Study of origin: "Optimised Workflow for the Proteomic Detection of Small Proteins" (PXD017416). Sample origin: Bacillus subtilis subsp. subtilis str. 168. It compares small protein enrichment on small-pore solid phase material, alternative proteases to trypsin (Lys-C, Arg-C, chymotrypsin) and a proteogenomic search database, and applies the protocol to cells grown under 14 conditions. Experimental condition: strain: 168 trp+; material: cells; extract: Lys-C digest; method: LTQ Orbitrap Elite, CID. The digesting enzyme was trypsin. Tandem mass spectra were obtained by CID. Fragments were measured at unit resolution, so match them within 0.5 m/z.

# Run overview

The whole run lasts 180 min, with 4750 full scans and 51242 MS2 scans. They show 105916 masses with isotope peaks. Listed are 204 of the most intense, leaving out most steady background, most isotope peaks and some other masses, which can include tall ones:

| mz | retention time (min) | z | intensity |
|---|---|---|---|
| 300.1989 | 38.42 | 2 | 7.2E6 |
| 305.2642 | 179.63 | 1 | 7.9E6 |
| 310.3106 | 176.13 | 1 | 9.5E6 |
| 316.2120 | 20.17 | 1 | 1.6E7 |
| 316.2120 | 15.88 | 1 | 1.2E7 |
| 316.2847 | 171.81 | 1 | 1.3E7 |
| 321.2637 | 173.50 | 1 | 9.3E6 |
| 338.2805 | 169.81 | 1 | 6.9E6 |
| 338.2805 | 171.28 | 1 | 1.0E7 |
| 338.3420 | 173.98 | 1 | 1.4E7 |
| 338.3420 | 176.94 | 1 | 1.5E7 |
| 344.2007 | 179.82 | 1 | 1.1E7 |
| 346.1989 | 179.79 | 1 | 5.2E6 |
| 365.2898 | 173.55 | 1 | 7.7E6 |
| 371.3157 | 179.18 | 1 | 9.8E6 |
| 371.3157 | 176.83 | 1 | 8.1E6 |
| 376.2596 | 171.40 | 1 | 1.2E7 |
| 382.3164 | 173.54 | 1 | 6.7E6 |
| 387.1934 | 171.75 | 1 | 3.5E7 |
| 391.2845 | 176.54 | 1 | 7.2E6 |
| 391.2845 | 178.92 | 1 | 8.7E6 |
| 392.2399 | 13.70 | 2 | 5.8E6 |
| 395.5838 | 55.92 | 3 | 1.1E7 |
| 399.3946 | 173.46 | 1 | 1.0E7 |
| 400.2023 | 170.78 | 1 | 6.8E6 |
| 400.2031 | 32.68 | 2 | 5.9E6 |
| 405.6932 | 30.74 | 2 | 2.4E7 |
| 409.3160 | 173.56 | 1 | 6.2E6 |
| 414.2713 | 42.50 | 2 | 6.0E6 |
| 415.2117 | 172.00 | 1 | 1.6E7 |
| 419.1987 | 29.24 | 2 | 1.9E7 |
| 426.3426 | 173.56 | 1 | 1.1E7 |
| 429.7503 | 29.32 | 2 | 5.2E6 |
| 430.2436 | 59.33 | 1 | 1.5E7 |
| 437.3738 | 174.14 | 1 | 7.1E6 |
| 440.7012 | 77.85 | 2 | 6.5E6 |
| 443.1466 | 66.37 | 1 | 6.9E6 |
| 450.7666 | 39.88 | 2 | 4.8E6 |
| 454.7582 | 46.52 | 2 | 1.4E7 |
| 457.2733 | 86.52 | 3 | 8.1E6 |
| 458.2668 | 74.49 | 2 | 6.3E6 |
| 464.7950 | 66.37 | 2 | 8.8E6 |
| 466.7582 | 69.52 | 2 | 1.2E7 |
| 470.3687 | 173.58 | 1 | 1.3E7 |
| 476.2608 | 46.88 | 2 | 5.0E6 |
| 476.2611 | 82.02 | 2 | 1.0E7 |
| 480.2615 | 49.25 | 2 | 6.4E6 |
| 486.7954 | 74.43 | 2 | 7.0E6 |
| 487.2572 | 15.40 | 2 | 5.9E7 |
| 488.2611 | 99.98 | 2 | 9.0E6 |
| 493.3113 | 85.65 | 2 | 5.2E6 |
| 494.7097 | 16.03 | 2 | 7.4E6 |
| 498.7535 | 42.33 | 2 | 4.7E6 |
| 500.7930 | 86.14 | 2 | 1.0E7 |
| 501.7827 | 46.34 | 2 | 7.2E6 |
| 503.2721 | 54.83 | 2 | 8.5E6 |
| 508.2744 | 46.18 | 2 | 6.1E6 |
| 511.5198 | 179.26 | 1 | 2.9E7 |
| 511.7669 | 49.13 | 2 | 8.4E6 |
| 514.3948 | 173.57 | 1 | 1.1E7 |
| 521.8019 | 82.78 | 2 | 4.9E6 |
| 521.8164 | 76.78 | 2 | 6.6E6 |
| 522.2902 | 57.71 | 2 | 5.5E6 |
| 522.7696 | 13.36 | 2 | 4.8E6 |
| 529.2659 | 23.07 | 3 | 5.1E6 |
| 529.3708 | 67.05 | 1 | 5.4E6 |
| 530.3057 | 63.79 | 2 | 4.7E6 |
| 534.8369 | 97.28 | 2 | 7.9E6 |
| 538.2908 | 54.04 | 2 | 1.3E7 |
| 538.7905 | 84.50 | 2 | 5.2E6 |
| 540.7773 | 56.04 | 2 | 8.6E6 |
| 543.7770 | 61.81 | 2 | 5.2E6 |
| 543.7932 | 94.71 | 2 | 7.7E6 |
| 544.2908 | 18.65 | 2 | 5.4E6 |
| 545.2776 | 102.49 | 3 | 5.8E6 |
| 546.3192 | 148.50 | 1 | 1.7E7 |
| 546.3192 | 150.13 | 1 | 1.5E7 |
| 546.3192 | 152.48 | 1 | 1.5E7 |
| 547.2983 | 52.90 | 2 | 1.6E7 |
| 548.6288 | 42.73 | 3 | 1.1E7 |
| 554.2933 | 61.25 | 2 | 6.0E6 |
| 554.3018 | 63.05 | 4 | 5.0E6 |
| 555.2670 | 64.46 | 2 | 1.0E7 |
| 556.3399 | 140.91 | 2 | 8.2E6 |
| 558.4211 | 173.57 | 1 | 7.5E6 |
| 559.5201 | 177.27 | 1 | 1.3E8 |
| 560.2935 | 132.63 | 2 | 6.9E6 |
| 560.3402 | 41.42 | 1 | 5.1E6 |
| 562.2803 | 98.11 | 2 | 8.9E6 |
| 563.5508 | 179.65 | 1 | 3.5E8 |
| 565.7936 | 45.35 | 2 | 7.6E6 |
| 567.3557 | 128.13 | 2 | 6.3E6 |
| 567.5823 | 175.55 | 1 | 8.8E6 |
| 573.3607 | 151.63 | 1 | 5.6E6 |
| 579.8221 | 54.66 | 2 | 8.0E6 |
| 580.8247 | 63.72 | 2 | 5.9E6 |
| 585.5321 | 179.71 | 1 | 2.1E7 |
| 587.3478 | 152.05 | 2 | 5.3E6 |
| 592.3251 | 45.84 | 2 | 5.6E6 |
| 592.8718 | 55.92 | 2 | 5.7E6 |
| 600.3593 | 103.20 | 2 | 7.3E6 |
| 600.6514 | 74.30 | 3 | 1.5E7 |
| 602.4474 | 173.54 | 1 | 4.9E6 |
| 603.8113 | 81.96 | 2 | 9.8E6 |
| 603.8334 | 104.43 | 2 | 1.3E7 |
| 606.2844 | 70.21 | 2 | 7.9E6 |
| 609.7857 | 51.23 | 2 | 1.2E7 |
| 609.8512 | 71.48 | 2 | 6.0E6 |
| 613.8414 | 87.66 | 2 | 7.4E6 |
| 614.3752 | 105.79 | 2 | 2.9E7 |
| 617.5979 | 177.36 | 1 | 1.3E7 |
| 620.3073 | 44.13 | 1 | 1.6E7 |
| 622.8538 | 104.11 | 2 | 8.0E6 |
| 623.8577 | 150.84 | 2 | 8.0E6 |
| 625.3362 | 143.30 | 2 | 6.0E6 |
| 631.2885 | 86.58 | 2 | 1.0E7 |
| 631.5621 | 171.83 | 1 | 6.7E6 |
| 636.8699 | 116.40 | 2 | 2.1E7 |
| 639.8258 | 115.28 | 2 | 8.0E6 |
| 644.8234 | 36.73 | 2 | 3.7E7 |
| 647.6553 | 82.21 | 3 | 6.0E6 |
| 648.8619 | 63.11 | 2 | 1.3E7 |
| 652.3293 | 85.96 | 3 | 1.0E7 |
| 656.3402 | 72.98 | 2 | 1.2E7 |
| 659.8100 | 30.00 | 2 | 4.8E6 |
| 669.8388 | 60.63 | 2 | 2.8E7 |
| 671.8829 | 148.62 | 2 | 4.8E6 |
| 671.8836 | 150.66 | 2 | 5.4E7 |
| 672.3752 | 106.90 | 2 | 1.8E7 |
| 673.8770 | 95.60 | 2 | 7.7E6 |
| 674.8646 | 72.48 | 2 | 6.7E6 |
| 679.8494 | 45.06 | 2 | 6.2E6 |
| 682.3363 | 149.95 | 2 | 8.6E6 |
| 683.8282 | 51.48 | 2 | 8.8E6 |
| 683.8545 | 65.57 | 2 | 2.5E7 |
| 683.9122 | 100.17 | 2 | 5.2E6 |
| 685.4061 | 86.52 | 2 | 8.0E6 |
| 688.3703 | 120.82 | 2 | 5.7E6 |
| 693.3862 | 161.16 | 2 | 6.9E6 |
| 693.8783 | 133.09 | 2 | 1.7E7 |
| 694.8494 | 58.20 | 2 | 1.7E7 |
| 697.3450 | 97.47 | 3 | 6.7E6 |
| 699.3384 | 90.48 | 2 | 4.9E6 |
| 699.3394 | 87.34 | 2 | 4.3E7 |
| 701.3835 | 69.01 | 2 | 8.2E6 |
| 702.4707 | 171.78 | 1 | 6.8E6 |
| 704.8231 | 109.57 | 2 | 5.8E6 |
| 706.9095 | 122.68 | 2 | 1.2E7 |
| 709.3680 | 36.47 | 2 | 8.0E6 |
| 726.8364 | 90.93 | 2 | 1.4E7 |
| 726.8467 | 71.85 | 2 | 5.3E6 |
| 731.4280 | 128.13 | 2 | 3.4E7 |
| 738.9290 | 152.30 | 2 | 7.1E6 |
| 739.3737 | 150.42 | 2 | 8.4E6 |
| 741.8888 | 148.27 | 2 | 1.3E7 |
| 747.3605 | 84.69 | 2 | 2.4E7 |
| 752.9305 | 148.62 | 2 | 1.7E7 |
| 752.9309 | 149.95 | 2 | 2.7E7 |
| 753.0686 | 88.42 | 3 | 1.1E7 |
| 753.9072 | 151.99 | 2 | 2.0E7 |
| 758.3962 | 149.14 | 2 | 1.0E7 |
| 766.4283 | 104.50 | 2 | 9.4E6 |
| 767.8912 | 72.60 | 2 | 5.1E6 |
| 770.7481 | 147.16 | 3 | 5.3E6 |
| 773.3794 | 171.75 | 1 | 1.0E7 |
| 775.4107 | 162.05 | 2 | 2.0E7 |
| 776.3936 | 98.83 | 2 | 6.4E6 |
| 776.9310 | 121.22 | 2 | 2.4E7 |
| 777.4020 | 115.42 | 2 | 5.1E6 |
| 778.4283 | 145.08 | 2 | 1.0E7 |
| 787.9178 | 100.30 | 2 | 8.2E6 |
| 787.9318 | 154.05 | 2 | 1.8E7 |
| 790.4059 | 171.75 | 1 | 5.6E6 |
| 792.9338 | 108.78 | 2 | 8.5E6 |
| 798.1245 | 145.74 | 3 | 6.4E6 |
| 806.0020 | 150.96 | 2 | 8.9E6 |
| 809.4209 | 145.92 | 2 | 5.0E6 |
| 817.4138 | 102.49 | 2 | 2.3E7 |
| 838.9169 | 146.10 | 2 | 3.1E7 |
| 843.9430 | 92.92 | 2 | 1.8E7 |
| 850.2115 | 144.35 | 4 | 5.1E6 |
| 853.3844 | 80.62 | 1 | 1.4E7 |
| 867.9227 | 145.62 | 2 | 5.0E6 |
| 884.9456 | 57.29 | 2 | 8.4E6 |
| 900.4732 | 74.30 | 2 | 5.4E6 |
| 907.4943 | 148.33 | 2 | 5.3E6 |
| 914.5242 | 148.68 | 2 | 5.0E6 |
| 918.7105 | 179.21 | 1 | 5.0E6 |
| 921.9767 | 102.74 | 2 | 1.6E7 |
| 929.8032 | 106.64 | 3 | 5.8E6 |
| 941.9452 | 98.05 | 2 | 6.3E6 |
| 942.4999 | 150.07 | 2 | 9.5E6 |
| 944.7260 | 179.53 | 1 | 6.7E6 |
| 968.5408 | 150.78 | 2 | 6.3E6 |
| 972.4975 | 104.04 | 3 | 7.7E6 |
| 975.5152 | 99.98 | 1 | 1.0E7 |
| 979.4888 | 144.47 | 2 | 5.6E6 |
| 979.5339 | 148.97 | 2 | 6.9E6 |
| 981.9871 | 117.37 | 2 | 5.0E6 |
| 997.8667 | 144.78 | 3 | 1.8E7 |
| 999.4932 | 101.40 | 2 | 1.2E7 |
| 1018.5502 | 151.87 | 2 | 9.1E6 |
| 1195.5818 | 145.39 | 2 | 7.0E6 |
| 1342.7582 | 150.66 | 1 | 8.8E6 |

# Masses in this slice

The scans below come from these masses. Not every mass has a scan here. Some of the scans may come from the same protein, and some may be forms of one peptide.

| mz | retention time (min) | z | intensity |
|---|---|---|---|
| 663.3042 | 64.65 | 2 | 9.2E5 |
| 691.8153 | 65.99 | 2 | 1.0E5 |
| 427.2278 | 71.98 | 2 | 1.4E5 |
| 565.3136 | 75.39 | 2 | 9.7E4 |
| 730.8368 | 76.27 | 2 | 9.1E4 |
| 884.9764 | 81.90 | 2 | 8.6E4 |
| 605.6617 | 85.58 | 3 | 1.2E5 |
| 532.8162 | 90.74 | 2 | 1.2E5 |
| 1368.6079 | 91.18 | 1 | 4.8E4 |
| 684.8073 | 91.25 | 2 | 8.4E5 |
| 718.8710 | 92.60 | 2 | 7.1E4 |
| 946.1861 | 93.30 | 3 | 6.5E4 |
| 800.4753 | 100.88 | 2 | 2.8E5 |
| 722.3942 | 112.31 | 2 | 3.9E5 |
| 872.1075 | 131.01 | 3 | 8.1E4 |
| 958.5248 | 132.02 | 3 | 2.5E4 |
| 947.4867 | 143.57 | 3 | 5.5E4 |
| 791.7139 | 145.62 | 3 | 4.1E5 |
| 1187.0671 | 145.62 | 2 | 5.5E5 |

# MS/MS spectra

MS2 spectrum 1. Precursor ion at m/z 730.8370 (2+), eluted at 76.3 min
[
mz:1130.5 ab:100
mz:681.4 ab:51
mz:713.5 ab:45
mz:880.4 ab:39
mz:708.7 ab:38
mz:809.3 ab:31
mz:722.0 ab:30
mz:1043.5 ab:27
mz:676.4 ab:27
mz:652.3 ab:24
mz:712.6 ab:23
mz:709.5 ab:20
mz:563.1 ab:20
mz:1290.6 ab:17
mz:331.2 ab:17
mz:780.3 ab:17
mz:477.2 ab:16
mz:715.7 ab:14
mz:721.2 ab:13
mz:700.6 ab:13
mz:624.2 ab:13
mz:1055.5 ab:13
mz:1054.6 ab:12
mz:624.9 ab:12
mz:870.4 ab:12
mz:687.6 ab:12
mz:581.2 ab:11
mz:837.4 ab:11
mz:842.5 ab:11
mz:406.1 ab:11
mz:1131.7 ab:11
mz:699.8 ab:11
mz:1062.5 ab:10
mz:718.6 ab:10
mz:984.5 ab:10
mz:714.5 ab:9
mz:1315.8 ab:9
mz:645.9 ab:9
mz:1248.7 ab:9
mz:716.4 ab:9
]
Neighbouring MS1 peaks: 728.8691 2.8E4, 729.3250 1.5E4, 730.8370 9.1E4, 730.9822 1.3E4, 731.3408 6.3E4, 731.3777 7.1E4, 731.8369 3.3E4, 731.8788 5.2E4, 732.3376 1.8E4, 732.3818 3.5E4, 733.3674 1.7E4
Identified fragments: 1130.5 (y10) | 681.4 (y6) | 880.4 (y8) | 809.3 (y7) | 722.0 (parent-H2O²⁺) | 1043.5 (y9) | 652.3 (b5) | 563.1 (b4-H2O) | 1290.6 (y11) | 331.2 (b2) | 780.3 (b6) | 477.2 (y4) | 624.2 (y5 or a5) | 1055.5 (b9) | 581.2 (b4) | 837.4 (b7) | 406.1 (y3) | 1131.7 (y10 13C) | 984.5 (b8) | 645.9 (y11²⁺)
Best match: [Carbamidomethyl]-IC[Carbamidomethyl]SYAQGFAQMK - 85%
Protein: 6-phosphogluconate dehydrogenase, NADP(+)-dependent, decarboxylating (gndA, P80859)

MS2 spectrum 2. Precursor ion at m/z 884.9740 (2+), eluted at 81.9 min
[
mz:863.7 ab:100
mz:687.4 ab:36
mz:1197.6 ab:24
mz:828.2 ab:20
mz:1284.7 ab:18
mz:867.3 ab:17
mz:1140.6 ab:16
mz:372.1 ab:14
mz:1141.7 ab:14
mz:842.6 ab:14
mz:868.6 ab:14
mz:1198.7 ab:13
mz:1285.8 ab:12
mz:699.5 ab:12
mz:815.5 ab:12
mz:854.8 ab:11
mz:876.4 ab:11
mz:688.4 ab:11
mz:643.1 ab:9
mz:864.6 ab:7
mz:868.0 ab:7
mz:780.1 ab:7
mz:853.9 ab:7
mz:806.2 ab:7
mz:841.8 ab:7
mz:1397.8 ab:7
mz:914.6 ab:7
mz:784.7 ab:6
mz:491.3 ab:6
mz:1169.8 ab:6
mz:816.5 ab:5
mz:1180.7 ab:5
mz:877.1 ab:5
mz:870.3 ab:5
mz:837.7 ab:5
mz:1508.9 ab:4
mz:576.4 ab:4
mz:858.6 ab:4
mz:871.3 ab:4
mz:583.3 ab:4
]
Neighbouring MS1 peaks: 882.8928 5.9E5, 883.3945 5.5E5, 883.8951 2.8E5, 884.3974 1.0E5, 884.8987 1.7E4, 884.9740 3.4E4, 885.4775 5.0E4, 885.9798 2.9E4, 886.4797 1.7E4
Identified fragments: 687.4 (y6) | 1197.6 (y11) | 828.2 (y16²⁺) | 1284.7 (y12) | 1140.6 (y10) | 372.1 (b4) | 1141.7 (y10 13C) | 1198.7 (y11 13C) | 1285.8 (y12 13C) | 699.5 (y13²⁺) | 815.5 (y7) | 688.4 (y6 13C) | 643.1 (y12²⁺) | 1397.8 (y13) | 914.6 (y8) | 784.7 (y15²⁺) | 491.3 (y4) | 816.5 (y7 13C) | 1180.7 (y11-NH3) | 1508.9 (b15)
Best match: [Carbamyl]-ASGLLSGPEVKPVTENK - 85%
Protein: 6-phosphogluconate dehydrogenase, NADP(+)-dependent, decarboxylating (gndA, P80859)

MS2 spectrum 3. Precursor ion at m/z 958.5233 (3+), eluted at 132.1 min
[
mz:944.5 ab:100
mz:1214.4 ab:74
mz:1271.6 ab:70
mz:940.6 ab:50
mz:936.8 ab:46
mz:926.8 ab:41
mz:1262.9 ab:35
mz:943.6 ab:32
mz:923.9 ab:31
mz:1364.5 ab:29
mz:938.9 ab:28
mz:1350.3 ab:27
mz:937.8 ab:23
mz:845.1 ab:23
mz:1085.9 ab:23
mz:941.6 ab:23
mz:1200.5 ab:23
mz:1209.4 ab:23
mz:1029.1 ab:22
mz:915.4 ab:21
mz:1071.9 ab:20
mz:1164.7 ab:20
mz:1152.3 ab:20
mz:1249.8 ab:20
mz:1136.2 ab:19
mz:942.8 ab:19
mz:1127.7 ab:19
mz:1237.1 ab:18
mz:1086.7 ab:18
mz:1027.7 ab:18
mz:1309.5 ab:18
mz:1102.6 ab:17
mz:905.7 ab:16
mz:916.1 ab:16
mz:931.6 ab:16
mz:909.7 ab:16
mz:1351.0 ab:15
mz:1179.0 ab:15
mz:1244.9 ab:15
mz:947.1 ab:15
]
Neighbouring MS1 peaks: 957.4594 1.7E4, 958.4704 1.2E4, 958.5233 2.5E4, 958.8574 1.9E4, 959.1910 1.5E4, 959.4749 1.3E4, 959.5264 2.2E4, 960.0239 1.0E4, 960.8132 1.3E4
Identified fragments: none
Best match: no confident match

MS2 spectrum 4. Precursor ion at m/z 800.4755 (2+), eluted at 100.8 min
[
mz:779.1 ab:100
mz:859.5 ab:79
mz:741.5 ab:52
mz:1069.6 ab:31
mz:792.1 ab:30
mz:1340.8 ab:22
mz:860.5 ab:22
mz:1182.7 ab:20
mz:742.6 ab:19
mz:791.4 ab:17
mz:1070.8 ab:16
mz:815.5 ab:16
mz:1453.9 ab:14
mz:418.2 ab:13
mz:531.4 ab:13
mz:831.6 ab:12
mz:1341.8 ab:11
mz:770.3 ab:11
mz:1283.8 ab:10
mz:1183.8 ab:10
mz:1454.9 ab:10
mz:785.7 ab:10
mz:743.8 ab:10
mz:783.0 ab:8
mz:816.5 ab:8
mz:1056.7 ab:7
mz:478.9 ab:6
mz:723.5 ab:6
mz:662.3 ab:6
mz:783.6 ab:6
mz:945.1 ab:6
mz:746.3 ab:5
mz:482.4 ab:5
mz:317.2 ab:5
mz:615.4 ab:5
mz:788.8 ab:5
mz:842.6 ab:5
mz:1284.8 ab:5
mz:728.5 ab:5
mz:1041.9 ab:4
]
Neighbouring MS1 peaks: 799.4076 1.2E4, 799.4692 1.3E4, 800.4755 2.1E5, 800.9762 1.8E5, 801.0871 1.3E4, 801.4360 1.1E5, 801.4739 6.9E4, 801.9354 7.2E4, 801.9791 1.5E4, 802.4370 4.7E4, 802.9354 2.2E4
Identified fragments: 859.5 (b8) | 741.5 (y7) | 1069.6 (b10) | 1340.8 (b13) | 860.5 (b8 13C) | 1182.7 (b11) | 742.6 (y7 13C) | 791.4 (parent-H2O²⁺) | 1070.8 (b10 13C) | 1453.9 (b14) | 418.2 (y4) | 531.4 (y5) | 831.6 (a8) | 1341.8 (b13 13C) | 1283.8 (b12) | 1183.8 (b11 13C) | 1454.9 (b14 13C) | 743.8 (y14²⁺) | 1056.7 (y10) | 723.5 (y7-H2O) | 746.3 (b7) | 317.2 (y3) | 842.6 (b8-NH3) | 1284.8 (b12 13C) | 728.5 (b7-H2O)
Best match: [Carbamyl]-AVSSRTTIPILTGIK - 85%
Protein: Beta sliding clamp (dnaN, P05649)

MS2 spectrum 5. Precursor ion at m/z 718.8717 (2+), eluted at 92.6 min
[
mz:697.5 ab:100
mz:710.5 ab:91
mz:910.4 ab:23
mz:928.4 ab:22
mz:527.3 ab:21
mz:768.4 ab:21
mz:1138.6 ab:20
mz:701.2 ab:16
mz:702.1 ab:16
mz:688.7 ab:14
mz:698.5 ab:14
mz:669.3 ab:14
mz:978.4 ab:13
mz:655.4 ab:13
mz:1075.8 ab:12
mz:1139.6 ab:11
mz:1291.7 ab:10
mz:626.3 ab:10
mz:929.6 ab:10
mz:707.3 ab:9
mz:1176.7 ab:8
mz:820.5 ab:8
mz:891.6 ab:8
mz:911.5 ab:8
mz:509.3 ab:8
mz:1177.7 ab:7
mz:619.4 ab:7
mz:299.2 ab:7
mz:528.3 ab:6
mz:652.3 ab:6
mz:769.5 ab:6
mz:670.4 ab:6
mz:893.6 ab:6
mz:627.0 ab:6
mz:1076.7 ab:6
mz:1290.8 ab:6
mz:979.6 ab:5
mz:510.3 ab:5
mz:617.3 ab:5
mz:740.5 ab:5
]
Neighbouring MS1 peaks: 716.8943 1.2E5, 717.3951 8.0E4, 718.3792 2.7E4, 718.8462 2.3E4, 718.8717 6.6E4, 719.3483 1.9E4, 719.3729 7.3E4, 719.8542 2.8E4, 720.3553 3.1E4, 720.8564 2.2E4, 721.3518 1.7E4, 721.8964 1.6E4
Identified fragments: 910.4 (y7) | 928.4 (b7) | 527.3 (b4) | 768.4 (b6) | 669.3 (y5) | 655.4 (b5) | 929.6 (b7 13C) | 1176.7 (b9) | 1177.7 (b9 13C) | 528.3 (b4 13C) | 652.3 (y5-NH3) | 769.5 (b6 13C) | 670.4 (y5 13C) | 893.6 (y7-NH3) | 1290.8 (b10) | 740.5 (a6)
Best match: [Carbamyl]-LRVDQIC[Carbamidomethyl]FTNK - 75%
Protein: Uncharacterized protein YozO (yozO, O31847), if the peptide is right

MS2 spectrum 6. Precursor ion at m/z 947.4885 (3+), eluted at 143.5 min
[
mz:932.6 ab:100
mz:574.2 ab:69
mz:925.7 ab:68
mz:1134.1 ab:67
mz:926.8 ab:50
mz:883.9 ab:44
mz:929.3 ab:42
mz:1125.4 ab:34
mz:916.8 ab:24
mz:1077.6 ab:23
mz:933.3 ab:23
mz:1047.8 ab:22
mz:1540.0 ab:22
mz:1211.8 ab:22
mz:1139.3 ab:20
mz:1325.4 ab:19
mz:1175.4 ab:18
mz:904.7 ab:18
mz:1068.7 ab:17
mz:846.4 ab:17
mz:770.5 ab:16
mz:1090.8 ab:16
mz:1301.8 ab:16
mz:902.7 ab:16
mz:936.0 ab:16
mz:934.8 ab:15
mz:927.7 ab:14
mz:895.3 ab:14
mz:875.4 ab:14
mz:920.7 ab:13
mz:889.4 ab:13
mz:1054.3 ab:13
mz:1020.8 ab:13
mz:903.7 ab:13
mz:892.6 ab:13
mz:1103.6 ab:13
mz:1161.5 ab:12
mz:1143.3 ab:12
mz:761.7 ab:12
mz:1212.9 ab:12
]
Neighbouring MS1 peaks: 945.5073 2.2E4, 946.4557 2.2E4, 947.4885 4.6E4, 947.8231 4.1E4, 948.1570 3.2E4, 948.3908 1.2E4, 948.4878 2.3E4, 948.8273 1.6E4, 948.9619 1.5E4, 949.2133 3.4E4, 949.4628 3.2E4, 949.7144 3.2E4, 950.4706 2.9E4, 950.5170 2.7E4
Identified fragments: 932.6 (y17²⁺) | 574.2 (y5) | 1134.1 (b20²⁺) | 1125.4 (b20-H2O²⁺) | 1077.6 (b19²⁺) | 1540.0 (b13) | 1175.4 (y21-H2O²⁺) | 1068.7 (b19-H2O²⁺) | 770.5 (b13²⁺) | 1090.8 (b9) | 1301.8 (y12) | 761.7 (b13-H2O²⁺)
Best match: NVLFFSRLLDGNYPDTTSLIPQDSK - 90%
Protein: Beta sliding clamp (dnaN, P05649)

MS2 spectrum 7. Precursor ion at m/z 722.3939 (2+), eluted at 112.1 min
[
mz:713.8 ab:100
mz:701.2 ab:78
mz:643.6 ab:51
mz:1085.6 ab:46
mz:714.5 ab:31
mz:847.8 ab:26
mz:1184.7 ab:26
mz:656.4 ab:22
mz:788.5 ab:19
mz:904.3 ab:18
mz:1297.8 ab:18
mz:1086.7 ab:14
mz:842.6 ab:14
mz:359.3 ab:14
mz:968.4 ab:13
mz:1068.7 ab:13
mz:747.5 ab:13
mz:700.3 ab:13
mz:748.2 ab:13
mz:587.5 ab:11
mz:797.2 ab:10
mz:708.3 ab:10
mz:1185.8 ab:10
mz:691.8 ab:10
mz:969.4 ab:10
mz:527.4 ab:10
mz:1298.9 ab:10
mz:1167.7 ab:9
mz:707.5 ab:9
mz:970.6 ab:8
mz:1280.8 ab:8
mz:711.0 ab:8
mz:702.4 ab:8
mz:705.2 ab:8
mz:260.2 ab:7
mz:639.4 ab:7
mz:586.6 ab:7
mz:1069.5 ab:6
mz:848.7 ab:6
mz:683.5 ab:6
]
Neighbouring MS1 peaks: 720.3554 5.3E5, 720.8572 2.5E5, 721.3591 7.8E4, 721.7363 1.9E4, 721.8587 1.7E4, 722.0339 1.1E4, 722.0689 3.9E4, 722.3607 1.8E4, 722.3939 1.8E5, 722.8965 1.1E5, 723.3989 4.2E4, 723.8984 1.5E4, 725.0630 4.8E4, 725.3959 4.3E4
Identified fragments: 713.8 (parent-H2O²⁺) | 643.6 (y11²⁺) | 1085.6 (b9) | 1184.7 (b10) | 656.4 (b5) | 788.5 (y7) | 1297.8 (b11) | 1086.7 (b9 13C) | 842.6 (b7) | 359.3 (y3) | 1185.8 (b10 13C) | 527.4 (b4) | 1298.9 (b11 13C) | 1167.7 (b10-NH3) | 970.6 (b8) | 1280.8 (b11-NH3) | 260.2 (y2) | 639.4 (b5-NH3) | 683.5 (y6-H2O)
Best match: [Carbamyl]-DRLVESVQDVLK - 80%
Protein: Beta sliding clamp (dnaN, P05649), if the peptide is right

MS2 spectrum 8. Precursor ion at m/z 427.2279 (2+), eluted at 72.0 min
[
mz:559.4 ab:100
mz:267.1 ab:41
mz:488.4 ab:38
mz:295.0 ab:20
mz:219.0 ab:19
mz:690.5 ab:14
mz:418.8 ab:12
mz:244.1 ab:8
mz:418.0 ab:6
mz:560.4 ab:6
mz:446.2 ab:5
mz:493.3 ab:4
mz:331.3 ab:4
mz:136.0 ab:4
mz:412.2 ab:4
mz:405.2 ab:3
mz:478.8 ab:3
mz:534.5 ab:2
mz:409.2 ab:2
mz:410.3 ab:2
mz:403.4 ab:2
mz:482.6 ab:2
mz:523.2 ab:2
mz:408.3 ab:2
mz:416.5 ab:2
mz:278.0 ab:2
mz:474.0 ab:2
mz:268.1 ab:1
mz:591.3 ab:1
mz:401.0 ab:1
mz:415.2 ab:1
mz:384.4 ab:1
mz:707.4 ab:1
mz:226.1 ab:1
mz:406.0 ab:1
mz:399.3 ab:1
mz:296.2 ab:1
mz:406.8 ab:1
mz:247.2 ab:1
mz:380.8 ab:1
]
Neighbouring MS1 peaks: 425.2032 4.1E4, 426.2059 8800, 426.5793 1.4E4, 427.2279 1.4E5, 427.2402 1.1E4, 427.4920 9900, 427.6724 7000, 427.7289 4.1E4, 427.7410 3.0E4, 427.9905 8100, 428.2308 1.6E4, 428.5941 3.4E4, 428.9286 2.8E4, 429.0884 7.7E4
Identified fragments: 559.4 (y5) | 267.1 (a2) | 295.0 (b2) | 690.5 (y6) | 560.4 (y5 13C) | 446.2 (y4) | 331.3 (y3)
Best match: YMLDALK - 99%
Protein: Beta sliding clamp (dnaN, P05649)

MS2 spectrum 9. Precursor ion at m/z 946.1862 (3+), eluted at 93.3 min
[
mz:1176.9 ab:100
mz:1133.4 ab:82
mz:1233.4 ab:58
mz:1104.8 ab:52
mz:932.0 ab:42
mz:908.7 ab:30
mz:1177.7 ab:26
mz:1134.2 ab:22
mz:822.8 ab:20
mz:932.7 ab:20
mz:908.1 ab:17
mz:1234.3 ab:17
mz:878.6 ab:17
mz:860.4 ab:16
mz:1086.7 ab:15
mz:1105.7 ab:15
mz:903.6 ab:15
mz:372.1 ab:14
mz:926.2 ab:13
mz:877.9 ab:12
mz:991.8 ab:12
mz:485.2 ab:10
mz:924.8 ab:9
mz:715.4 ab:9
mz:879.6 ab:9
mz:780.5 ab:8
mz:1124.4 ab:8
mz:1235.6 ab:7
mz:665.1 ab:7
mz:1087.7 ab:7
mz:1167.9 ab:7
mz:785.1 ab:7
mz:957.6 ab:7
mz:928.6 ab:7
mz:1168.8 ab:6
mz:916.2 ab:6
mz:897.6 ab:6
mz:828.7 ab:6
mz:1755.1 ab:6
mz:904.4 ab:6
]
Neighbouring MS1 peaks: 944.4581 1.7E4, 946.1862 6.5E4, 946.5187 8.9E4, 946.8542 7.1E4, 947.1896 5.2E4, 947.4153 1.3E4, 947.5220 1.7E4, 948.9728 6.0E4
Identified fragments: 1176.9 (y21²⁺) | 1133.4 (y20²⁺) | 1233.4 (y22²⁺) | 1104.8 (y19²⁺) | 822.8 (y22³⁺) | 908.1 (y25³⁺) | 860.4 (y23³⁺) | 1086.7 (y9) | 372.1 (b4) | 877.9 (y15²⁺) | 991.8 (y17²⁺) | 485.2 (b5) | 715.4 (y6) | 1124.4 (y20-H2O²⁺) | 665.1 (y11²⁺) | 1087.7 (y9 13C) | 785.1 (y21³⁺) | 957.6 (y8) | 897.6 (b25³⁺) | 828.7 (y7) | 1755.1 (y15)
Best match: [Carbamyl]-ASGLLSGPEVKPVTENKEELIEAVRK - 35%
Protein: 6-phosphogluconate dehydrogenase, NADP(+)-dependent, decarboxylating (gndA, P80859), if the peptide is right

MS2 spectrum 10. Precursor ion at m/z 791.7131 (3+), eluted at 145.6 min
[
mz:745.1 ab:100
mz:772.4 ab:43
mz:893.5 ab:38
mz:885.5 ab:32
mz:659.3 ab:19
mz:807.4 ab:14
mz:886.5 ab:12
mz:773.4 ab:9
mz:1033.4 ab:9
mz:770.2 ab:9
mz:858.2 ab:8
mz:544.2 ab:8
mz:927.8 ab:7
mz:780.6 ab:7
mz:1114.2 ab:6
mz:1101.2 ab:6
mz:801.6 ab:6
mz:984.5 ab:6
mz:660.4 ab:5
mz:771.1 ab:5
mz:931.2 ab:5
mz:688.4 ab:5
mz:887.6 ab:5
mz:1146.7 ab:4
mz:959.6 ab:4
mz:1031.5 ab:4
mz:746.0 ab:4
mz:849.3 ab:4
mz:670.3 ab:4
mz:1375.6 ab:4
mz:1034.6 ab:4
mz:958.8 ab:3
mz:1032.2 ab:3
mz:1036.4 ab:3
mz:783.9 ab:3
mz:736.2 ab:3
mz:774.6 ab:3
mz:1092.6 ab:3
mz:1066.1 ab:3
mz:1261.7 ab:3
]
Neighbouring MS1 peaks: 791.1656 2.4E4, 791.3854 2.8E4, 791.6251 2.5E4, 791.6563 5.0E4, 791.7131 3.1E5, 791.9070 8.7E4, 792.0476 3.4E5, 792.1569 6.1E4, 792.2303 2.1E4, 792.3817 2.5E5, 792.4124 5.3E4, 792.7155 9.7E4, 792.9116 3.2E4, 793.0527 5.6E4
Identified fragments: 745.1 (b12²⁺) | 772.4 (y6) | 885.5 (y7) | 659.3 (y5) | 807.4 (b6) | 886.5 (y7 13C) | 773.4 (y6 13C) | 1033.4 (b8) | 858.2 (b14²⁺) | 544.2 (y4) | 1114.2 (b18²⁺) | 1101.2 (y18²⁺) | 801.6 (b13²⁺) | 688.4 (b11²⁺) | 1146.7 (b9) | 1031.5 (b17-H2O²⁺) | 1375.6 (b11) | 1034.6 (b8 13C) | 783.9 (y13²⁺)
Best match: [Carbamyl]-EAYDREPELDNLLLDSYFK - 85%
Protein: 6-phosphogluconate dehydrogenase, NADP(+)-dependent, decarboxylating (gndA, P80859)

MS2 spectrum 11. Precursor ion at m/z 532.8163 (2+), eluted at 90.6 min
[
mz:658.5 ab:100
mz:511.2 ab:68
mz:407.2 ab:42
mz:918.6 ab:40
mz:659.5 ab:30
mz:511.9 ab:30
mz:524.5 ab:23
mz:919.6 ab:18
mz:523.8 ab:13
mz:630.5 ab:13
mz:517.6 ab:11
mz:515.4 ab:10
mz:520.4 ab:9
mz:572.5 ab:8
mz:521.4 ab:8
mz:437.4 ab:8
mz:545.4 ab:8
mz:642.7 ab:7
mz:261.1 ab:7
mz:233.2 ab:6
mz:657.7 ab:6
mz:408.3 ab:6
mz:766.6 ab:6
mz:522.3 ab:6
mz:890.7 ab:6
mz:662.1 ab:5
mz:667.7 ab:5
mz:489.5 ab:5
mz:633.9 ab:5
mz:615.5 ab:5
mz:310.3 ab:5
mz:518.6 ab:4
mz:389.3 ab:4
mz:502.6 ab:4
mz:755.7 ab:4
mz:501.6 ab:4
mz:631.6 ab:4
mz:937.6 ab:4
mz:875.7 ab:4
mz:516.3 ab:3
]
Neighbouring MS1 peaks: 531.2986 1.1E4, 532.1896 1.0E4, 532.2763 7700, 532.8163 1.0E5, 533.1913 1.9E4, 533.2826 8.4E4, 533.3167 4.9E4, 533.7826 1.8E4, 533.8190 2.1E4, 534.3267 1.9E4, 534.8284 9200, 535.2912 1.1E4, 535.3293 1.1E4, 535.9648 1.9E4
Identified fragments: 658.5 (b5) | 407.2 (y3) | 918.6 (b7) | 659.5 (b5 13C) | 919.6 (b7 13C) | 523.8 (parent-H2O²⁺) | 630.5 (a5) | 520.4 (y4) | 545.4 (b4) | 408.3 (y3 13C) | 766.6 (y6) | 310.3 (y2) | 389.3 (y3-H2O) | 755.7 (b6)
Best match: [Carbamyl]-VRVFLPYK - 85%
Protein: Uncharacterized protein YozO (yozO, O31847)

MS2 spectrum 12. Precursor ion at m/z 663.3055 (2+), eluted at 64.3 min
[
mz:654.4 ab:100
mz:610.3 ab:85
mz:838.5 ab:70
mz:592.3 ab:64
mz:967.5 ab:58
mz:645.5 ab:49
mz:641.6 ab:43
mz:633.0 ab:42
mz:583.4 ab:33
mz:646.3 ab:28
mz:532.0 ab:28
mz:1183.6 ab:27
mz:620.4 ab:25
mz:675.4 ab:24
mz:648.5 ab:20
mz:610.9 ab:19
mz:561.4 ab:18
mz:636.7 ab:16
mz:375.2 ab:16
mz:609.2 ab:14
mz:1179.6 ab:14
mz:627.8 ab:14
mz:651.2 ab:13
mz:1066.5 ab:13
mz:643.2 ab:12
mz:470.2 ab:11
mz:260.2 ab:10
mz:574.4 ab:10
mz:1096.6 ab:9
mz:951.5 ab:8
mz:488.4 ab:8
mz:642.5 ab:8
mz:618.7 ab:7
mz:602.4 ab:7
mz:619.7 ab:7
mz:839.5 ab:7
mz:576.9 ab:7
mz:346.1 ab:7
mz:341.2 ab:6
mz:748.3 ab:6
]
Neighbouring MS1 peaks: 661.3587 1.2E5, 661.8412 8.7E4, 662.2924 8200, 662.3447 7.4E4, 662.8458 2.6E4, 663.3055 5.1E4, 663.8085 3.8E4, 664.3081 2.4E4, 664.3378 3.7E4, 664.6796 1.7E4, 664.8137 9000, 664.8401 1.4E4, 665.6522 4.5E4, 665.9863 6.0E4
Identified fragments: 654.4 (parent-H2O²⁺) | 838.5 (y6) | 592.3 (y9²⁺) | 967.5 (y7) | 583.4 (y9-H2O²⁺) | 1183.6 (y9) | 675.4 (y5) | 561.4 (y4) | 375.2 (y3) | 1179.6 (b10) | 627.8 (y10²⁺) | 651.2 (b6) | 1066.5 (b9) | 470.2 (b5-H2O) | 260.2 (y2) | 1096.6 (y8) | 951.5 (b8) | 488.4 (b5) | 839.5 (y6 13C) | 341.2 (b4-H2O) | 748.3 (b7-NH3)
Best match: AASEEYNWDLK - 99%
Protein: 6-phosphogluconate dehydrogenase, NADP(+)-dependent, decarboxylating (gndA, P80859)

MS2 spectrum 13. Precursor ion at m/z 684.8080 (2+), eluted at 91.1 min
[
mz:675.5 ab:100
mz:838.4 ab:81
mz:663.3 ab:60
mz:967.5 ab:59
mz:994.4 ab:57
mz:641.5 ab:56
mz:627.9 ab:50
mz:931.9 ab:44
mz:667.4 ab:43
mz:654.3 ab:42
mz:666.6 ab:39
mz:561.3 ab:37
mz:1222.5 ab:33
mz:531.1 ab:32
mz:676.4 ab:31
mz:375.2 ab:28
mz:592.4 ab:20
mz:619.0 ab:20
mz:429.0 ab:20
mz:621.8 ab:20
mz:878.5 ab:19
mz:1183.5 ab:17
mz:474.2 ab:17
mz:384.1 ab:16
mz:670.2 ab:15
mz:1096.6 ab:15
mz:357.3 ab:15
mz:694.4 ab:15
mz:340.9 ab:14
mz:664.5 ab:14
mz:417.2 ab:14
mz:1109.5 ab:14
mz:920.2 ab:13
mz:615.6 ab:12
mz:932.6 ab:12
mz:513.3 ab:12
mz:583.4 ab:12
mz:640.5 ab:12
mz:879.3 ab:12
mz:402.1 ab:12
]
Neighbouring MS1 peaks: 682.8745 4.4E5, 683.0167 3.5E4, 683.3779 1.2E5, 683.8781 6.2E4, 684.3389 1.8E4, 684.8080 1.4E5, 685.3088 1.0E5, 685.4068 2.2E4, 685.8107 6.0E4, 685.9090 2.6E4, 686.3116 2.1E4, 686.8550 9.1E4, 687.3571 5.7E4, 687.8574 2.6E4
Against scan 12, this peptide measures about 43.00 Da heavier. The peaks in common include scan 12's y4, y5, y6, y7, y8, y9, y9²⁺ and y10²⁺. Moved by the same mass: scan 12's b5 to 531.1, b6 to 694.4, b8 to 994.4, b9 to 1109.5, b10 to 1222.5.
Identified fragments: 675.5 (y5) | 838.4 (y6) | 967.5 (y7) | 994.4 (b8) | 627.9 (y10²⁺) | 561.3 (y4) | 1222.5 (b10) | 531.1 (b5) | 676.4 (y5 13C) | 375.2 (y3) | 592.4 (y9²⁺) | 619.0 (y10-H2O²⁺) | 1183.5 (y9) | 384.1 (b4-H2O) | 1096.6 (y8) | 357.3 (y3-H2O) | 694.4 (b6) | 1109.5 (b9) | 513.3 (b5-H2O) | 583.4 (y9-H2O²⁺) | 402.1 (b4)
Best match: [Carbamyl]-AASEEYNWDLK - 85%
Protein: 6-phosphogluconate dehydrogenase, NADP(+)-dependent, decarboxylating (gndA, P80859)

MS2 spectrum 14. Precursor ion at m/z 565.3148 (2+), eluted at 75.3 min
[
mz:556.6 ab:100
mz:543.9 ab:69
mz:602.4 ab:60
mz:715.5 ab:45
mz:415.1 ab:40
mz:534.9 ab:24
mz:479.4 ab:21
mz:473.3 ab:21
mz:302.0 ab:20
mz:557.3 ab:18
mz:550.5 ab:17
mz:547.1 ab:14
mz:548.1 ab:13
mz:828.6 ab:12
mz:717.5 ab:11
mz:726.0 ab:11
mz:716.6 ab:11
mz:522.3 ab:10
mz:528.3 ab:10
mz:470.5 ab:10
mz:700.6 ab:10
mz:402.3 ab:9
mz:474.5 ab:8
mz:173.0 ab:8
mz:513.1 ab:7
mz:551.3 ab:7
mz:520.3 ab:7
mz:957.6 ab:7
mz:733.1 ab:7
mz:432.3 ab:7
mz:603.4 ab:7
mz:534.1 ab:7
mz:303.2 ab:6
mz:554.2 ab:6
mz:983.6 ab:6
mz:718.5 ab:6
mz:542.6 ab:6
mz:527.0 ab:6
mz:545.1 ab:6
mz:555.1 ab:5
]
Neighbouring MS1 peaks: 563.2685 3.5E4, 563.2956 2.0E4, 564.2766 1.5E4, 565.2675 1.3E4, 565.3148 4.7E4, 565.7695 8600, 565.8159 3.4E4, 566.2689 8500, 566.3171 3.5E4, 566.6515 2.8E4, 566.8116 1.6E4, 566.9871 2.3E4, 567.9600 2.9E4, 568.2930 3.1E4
Identified fragments: 556.6 (parent-H2O²⁺) | 602.4 (y5) | 715.5 (y6) | 415.1 (b3) | 479.4 (y8²⁺) | 473.3 (y4) | 302.0 (b2 or y5²⁺) | 828.6 (y7) | 716.6 (y6 13C) | 528.3 (b4) | 470.5 (y8-H2O²⁺) | 402.3 (y3) | 474.5 (y4 13C) | 173.0 (b1) | 957.6 (y8) | 603.4 (y5 13C) | 303.2 (y2) | 983.6 (b8)
Best match: [Carbamyl]-EELIEAVRK - 90%
Protein: 6-phosphogluconate dehydrogenase, NADP(+)-dependent, decarboxylating (gndA, P80859)

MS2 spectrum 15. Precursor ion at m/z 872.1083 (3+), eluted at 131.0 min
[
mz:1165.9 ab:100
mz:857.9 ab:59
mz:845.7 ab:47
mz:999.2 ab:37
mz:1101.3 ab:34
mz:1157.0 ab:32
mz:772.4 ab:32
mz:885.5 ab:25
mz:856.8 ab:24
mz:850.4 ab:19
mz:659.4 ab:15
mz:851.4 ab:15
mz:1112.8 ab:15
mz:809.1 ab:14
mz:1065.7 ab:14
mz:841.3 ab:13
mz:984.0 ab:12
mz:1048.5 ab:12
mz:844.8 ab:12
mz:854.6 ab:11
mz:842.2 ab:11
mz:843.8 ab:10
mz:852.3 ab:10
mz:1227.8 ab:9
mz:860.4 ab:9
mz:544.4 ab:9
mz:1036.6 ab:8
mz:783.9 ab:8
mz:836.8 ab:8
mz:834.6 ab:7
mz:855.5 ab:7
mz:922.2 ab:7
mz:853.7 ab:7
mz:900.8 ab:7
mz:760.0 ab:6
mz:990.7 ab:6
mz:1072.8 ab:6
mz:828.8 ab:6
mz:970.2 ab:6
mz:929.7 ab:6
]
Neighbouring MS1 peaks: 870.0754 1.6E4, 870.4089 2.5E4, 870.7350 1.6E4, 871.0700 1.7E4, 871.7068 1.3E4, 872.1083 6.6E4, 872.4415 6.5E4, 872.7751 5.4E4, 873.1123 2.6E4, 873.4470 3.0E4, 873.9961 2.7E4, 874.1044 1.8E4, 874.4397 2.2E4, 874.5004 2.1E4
Identified fragments: 1165.9 (y19²⁺) | 1101.3 (y18²⁺) | 772.4 (y6) | 885.5 (y7) | 659.4 (y5) | 809.1 (b13²⁺) | 1065.7 (y17²⁺) | 984.0 (y16²⁺) | 1048.5 (b8) | 1227.8 (y10) | 544.4 (y4) | 783.9 (y13²⁺) | 834.6 (y20³⁺) | 922.2 (b15²⁺)
Best match: IK[Carbamyl]EAYDREPELDNLLLDSYFK - 50%; else [Carbamyl]-IKEAYDREPELDNLLLDSYFK - 40%
Localization is not certain.
Protein: 6-phosphogluconate dehydrogenase, NADP(+)-dependent, decarboxylating (gndA, P80859)

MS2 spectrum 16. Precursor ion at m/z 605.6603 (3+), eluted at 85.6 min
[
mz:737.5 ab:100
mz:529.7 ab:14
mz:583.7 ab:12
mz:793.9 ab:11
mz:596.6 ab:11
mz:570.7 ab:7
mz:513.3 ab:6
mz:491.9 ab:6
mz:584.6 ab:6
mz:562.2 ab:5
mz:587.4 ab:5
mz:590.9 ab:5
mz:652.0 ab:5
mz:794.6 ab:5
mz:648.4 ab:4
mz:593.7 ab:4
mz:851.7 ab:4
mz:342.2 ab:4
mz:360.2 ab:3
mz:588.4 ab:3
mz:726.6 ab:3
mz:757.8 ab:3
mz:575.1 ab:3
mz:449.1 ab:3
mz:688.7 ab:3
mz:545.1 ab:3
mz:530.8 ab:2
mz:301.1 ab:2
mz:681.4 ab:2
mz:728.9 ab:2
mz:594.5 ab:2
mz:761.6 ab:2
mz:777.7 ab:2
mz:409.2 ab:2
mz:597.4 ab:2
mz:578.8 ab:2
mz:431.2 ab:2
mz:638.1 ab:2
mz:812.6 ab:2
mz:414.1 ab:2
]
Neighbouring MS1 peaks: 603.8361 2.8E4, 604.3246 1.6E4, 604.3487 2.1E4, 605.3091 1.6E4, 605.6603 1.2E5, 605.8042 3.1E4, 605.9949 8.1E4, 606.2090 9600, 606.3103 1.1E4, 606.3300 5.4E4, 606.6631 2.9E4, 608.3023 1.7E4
Identified fragments: 737.5 (y13²⁺) | 529.7 (y14³⁺) | 793.9 (y14²⁺) | 513.3 (y5) | 652.0 (b11²⁺) | 851.7 (y15²⁺) | 342.2 (b3) | 726.6 (y7) | 301.1 (y3)
Best match: LDIPEDRSYNVVIPGK - 99%
Protein: Beta sliding clamp (dnaN, P05649)

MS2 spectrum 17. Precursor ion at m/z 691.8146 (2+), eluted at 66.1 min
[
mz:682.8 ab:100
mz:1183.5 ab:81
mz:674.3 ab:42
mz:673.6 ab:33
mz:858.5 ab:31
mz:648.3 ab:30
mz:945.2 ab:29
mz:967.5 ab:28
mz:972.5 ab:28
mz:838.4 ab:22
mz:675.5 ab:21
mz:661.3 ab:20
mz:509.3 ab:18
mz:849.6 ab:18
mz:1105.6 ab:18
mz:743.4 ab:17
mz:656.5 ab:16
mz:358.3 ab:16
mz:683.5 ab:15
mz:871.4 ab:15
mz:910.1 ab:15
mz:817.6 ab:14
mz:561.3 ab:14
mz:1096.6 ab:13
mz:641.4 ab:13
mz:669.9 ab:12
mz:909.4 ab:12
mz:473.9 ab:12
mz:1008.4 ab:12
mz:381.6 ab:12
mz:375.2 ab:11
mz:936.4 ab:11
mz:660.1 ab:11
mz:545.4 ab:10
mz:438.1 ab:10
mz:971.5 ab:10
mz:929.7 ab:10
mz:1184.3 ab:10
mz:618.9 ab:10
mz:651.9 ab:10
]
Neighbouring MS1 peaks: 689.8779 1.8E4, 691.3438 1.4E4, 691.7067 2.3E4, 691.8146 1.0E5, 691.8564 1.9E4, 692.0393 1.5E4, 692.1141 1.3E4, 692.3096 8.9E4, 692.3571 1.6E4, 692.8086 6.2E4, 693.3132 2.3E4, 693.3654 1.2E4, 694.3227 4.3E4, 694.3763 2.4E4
Compared with scan 12, this peptide measures about 57.02 Da heavier. The peaks in common include scan 12's y3, y4, y6, y7, y8 and y9. Moved by the same mass: scan 12's b5 to 545.4, b8 to 1008.4.
Identified fragments: 682.8 (parent-H2O²⁺) | 1183.5 (y9) | 967.5 (y7) | 838.4 (y6) | 358.3 (y3-NH3) | 561.3 (y4) | 1096.6 (y8) | 1008.4 (b8) | 375.2 (y3) | 545.4 (b5) | 1184.3 (y9 13C)
Best match: [Carbamidomethyl]-AASEEYNWDLK - 60%
Protein: 6-phosphogluconate dehydrogenase, NADP(+)-dependent, decarboxylating (gndA, P80859), if the peptide is right

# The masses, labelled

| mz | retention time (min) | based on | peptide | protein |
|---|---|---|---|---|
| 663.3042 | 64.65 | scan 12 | AASEEYNWDLK | gndA |
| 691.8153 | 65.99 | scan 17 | [Carbamidomethyl]-AASEEYNWDLK (uncertain) | gndA, if the peptide is right |
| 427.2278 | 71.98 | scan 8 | YMLDALK | dnaN |
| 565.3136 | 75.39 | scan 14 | [Carbamyl]-EELIEAVRK | gndA |
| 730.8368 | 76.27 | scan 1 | [Carbamidomethyl]-IC[Carbamidomethyl]SYAQGFAQMK | gndA |
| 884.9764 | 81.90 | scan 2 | [Carbamyl]-ASGLLSGPEVKPVTENK | gndA |
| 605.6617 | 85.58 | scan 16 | LDIPEDRSYNVVIPGK | dnaN |
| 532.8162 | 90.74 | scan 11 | [Carbamyl]-VRVFLPYK | yozO |
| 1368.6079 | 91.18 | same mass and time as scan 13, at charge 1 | [Carbamyl]-AASEEYNWDLK | gndA |
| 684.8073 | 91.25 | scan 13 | [Carbamyl]-AASEEYNWDLK | gndA |
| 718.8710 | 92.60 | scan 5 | [Carbamyl]-LRVDQIC[Carbamidomethyl]FTNK (uncertain) | yozO, if the peptide is right |
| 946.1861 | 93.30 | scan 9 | [Carbamyl]-ASGLLSGPEVKPVTENKEELIEAVRK (only a guess) | gndA, if the peptide is right |
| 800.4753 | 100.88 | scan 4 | [Carbamyl]-AVSSRTTIPILTGIK | dnaN |
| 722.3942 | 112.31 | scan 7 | [Carbamyl]-DRLVESVQDVLK (uncertain) | dnaN, if the peptide is right |
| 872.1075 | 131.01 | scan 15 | IK[Carbamyl]EAYDREPELDNLLLDSYFK (site uncertain) | gndA |
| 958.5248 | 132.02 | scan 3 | unlabelled | - |
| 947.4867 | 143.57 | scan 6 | NVLFFSRLLDGNYPDTTSLIPQDSK | dnaN |
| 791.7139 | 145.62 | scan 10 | [Carbamyl]-EAYDREPELDNLLLDSYFK | gndA |
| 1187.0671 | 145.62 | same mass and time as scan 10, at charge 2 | [Carbamyl]-EAYDREPELDNLLLDSYFK | gndA |

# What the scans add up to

- Scans 1, 2, 10, 12, 13, 14 and 15: 6 peptides of 6-phosphogluconate dehydrogenase, NADP(+)-dependent, decarboxylating (gndA, P80859). These scans cover residues 299-324, 331-353 and 375-395 of its 469 residues. Scans 9 and 17 may belong here too.
- Scans 4, 6, 8 and 16: 4 peptides of Beta sliding clamp (dnaN, P05649). These scans cover residues 20-34, 191-206, 237-261 and 334-340 of its 378 residues. Scan 7 may belong here too.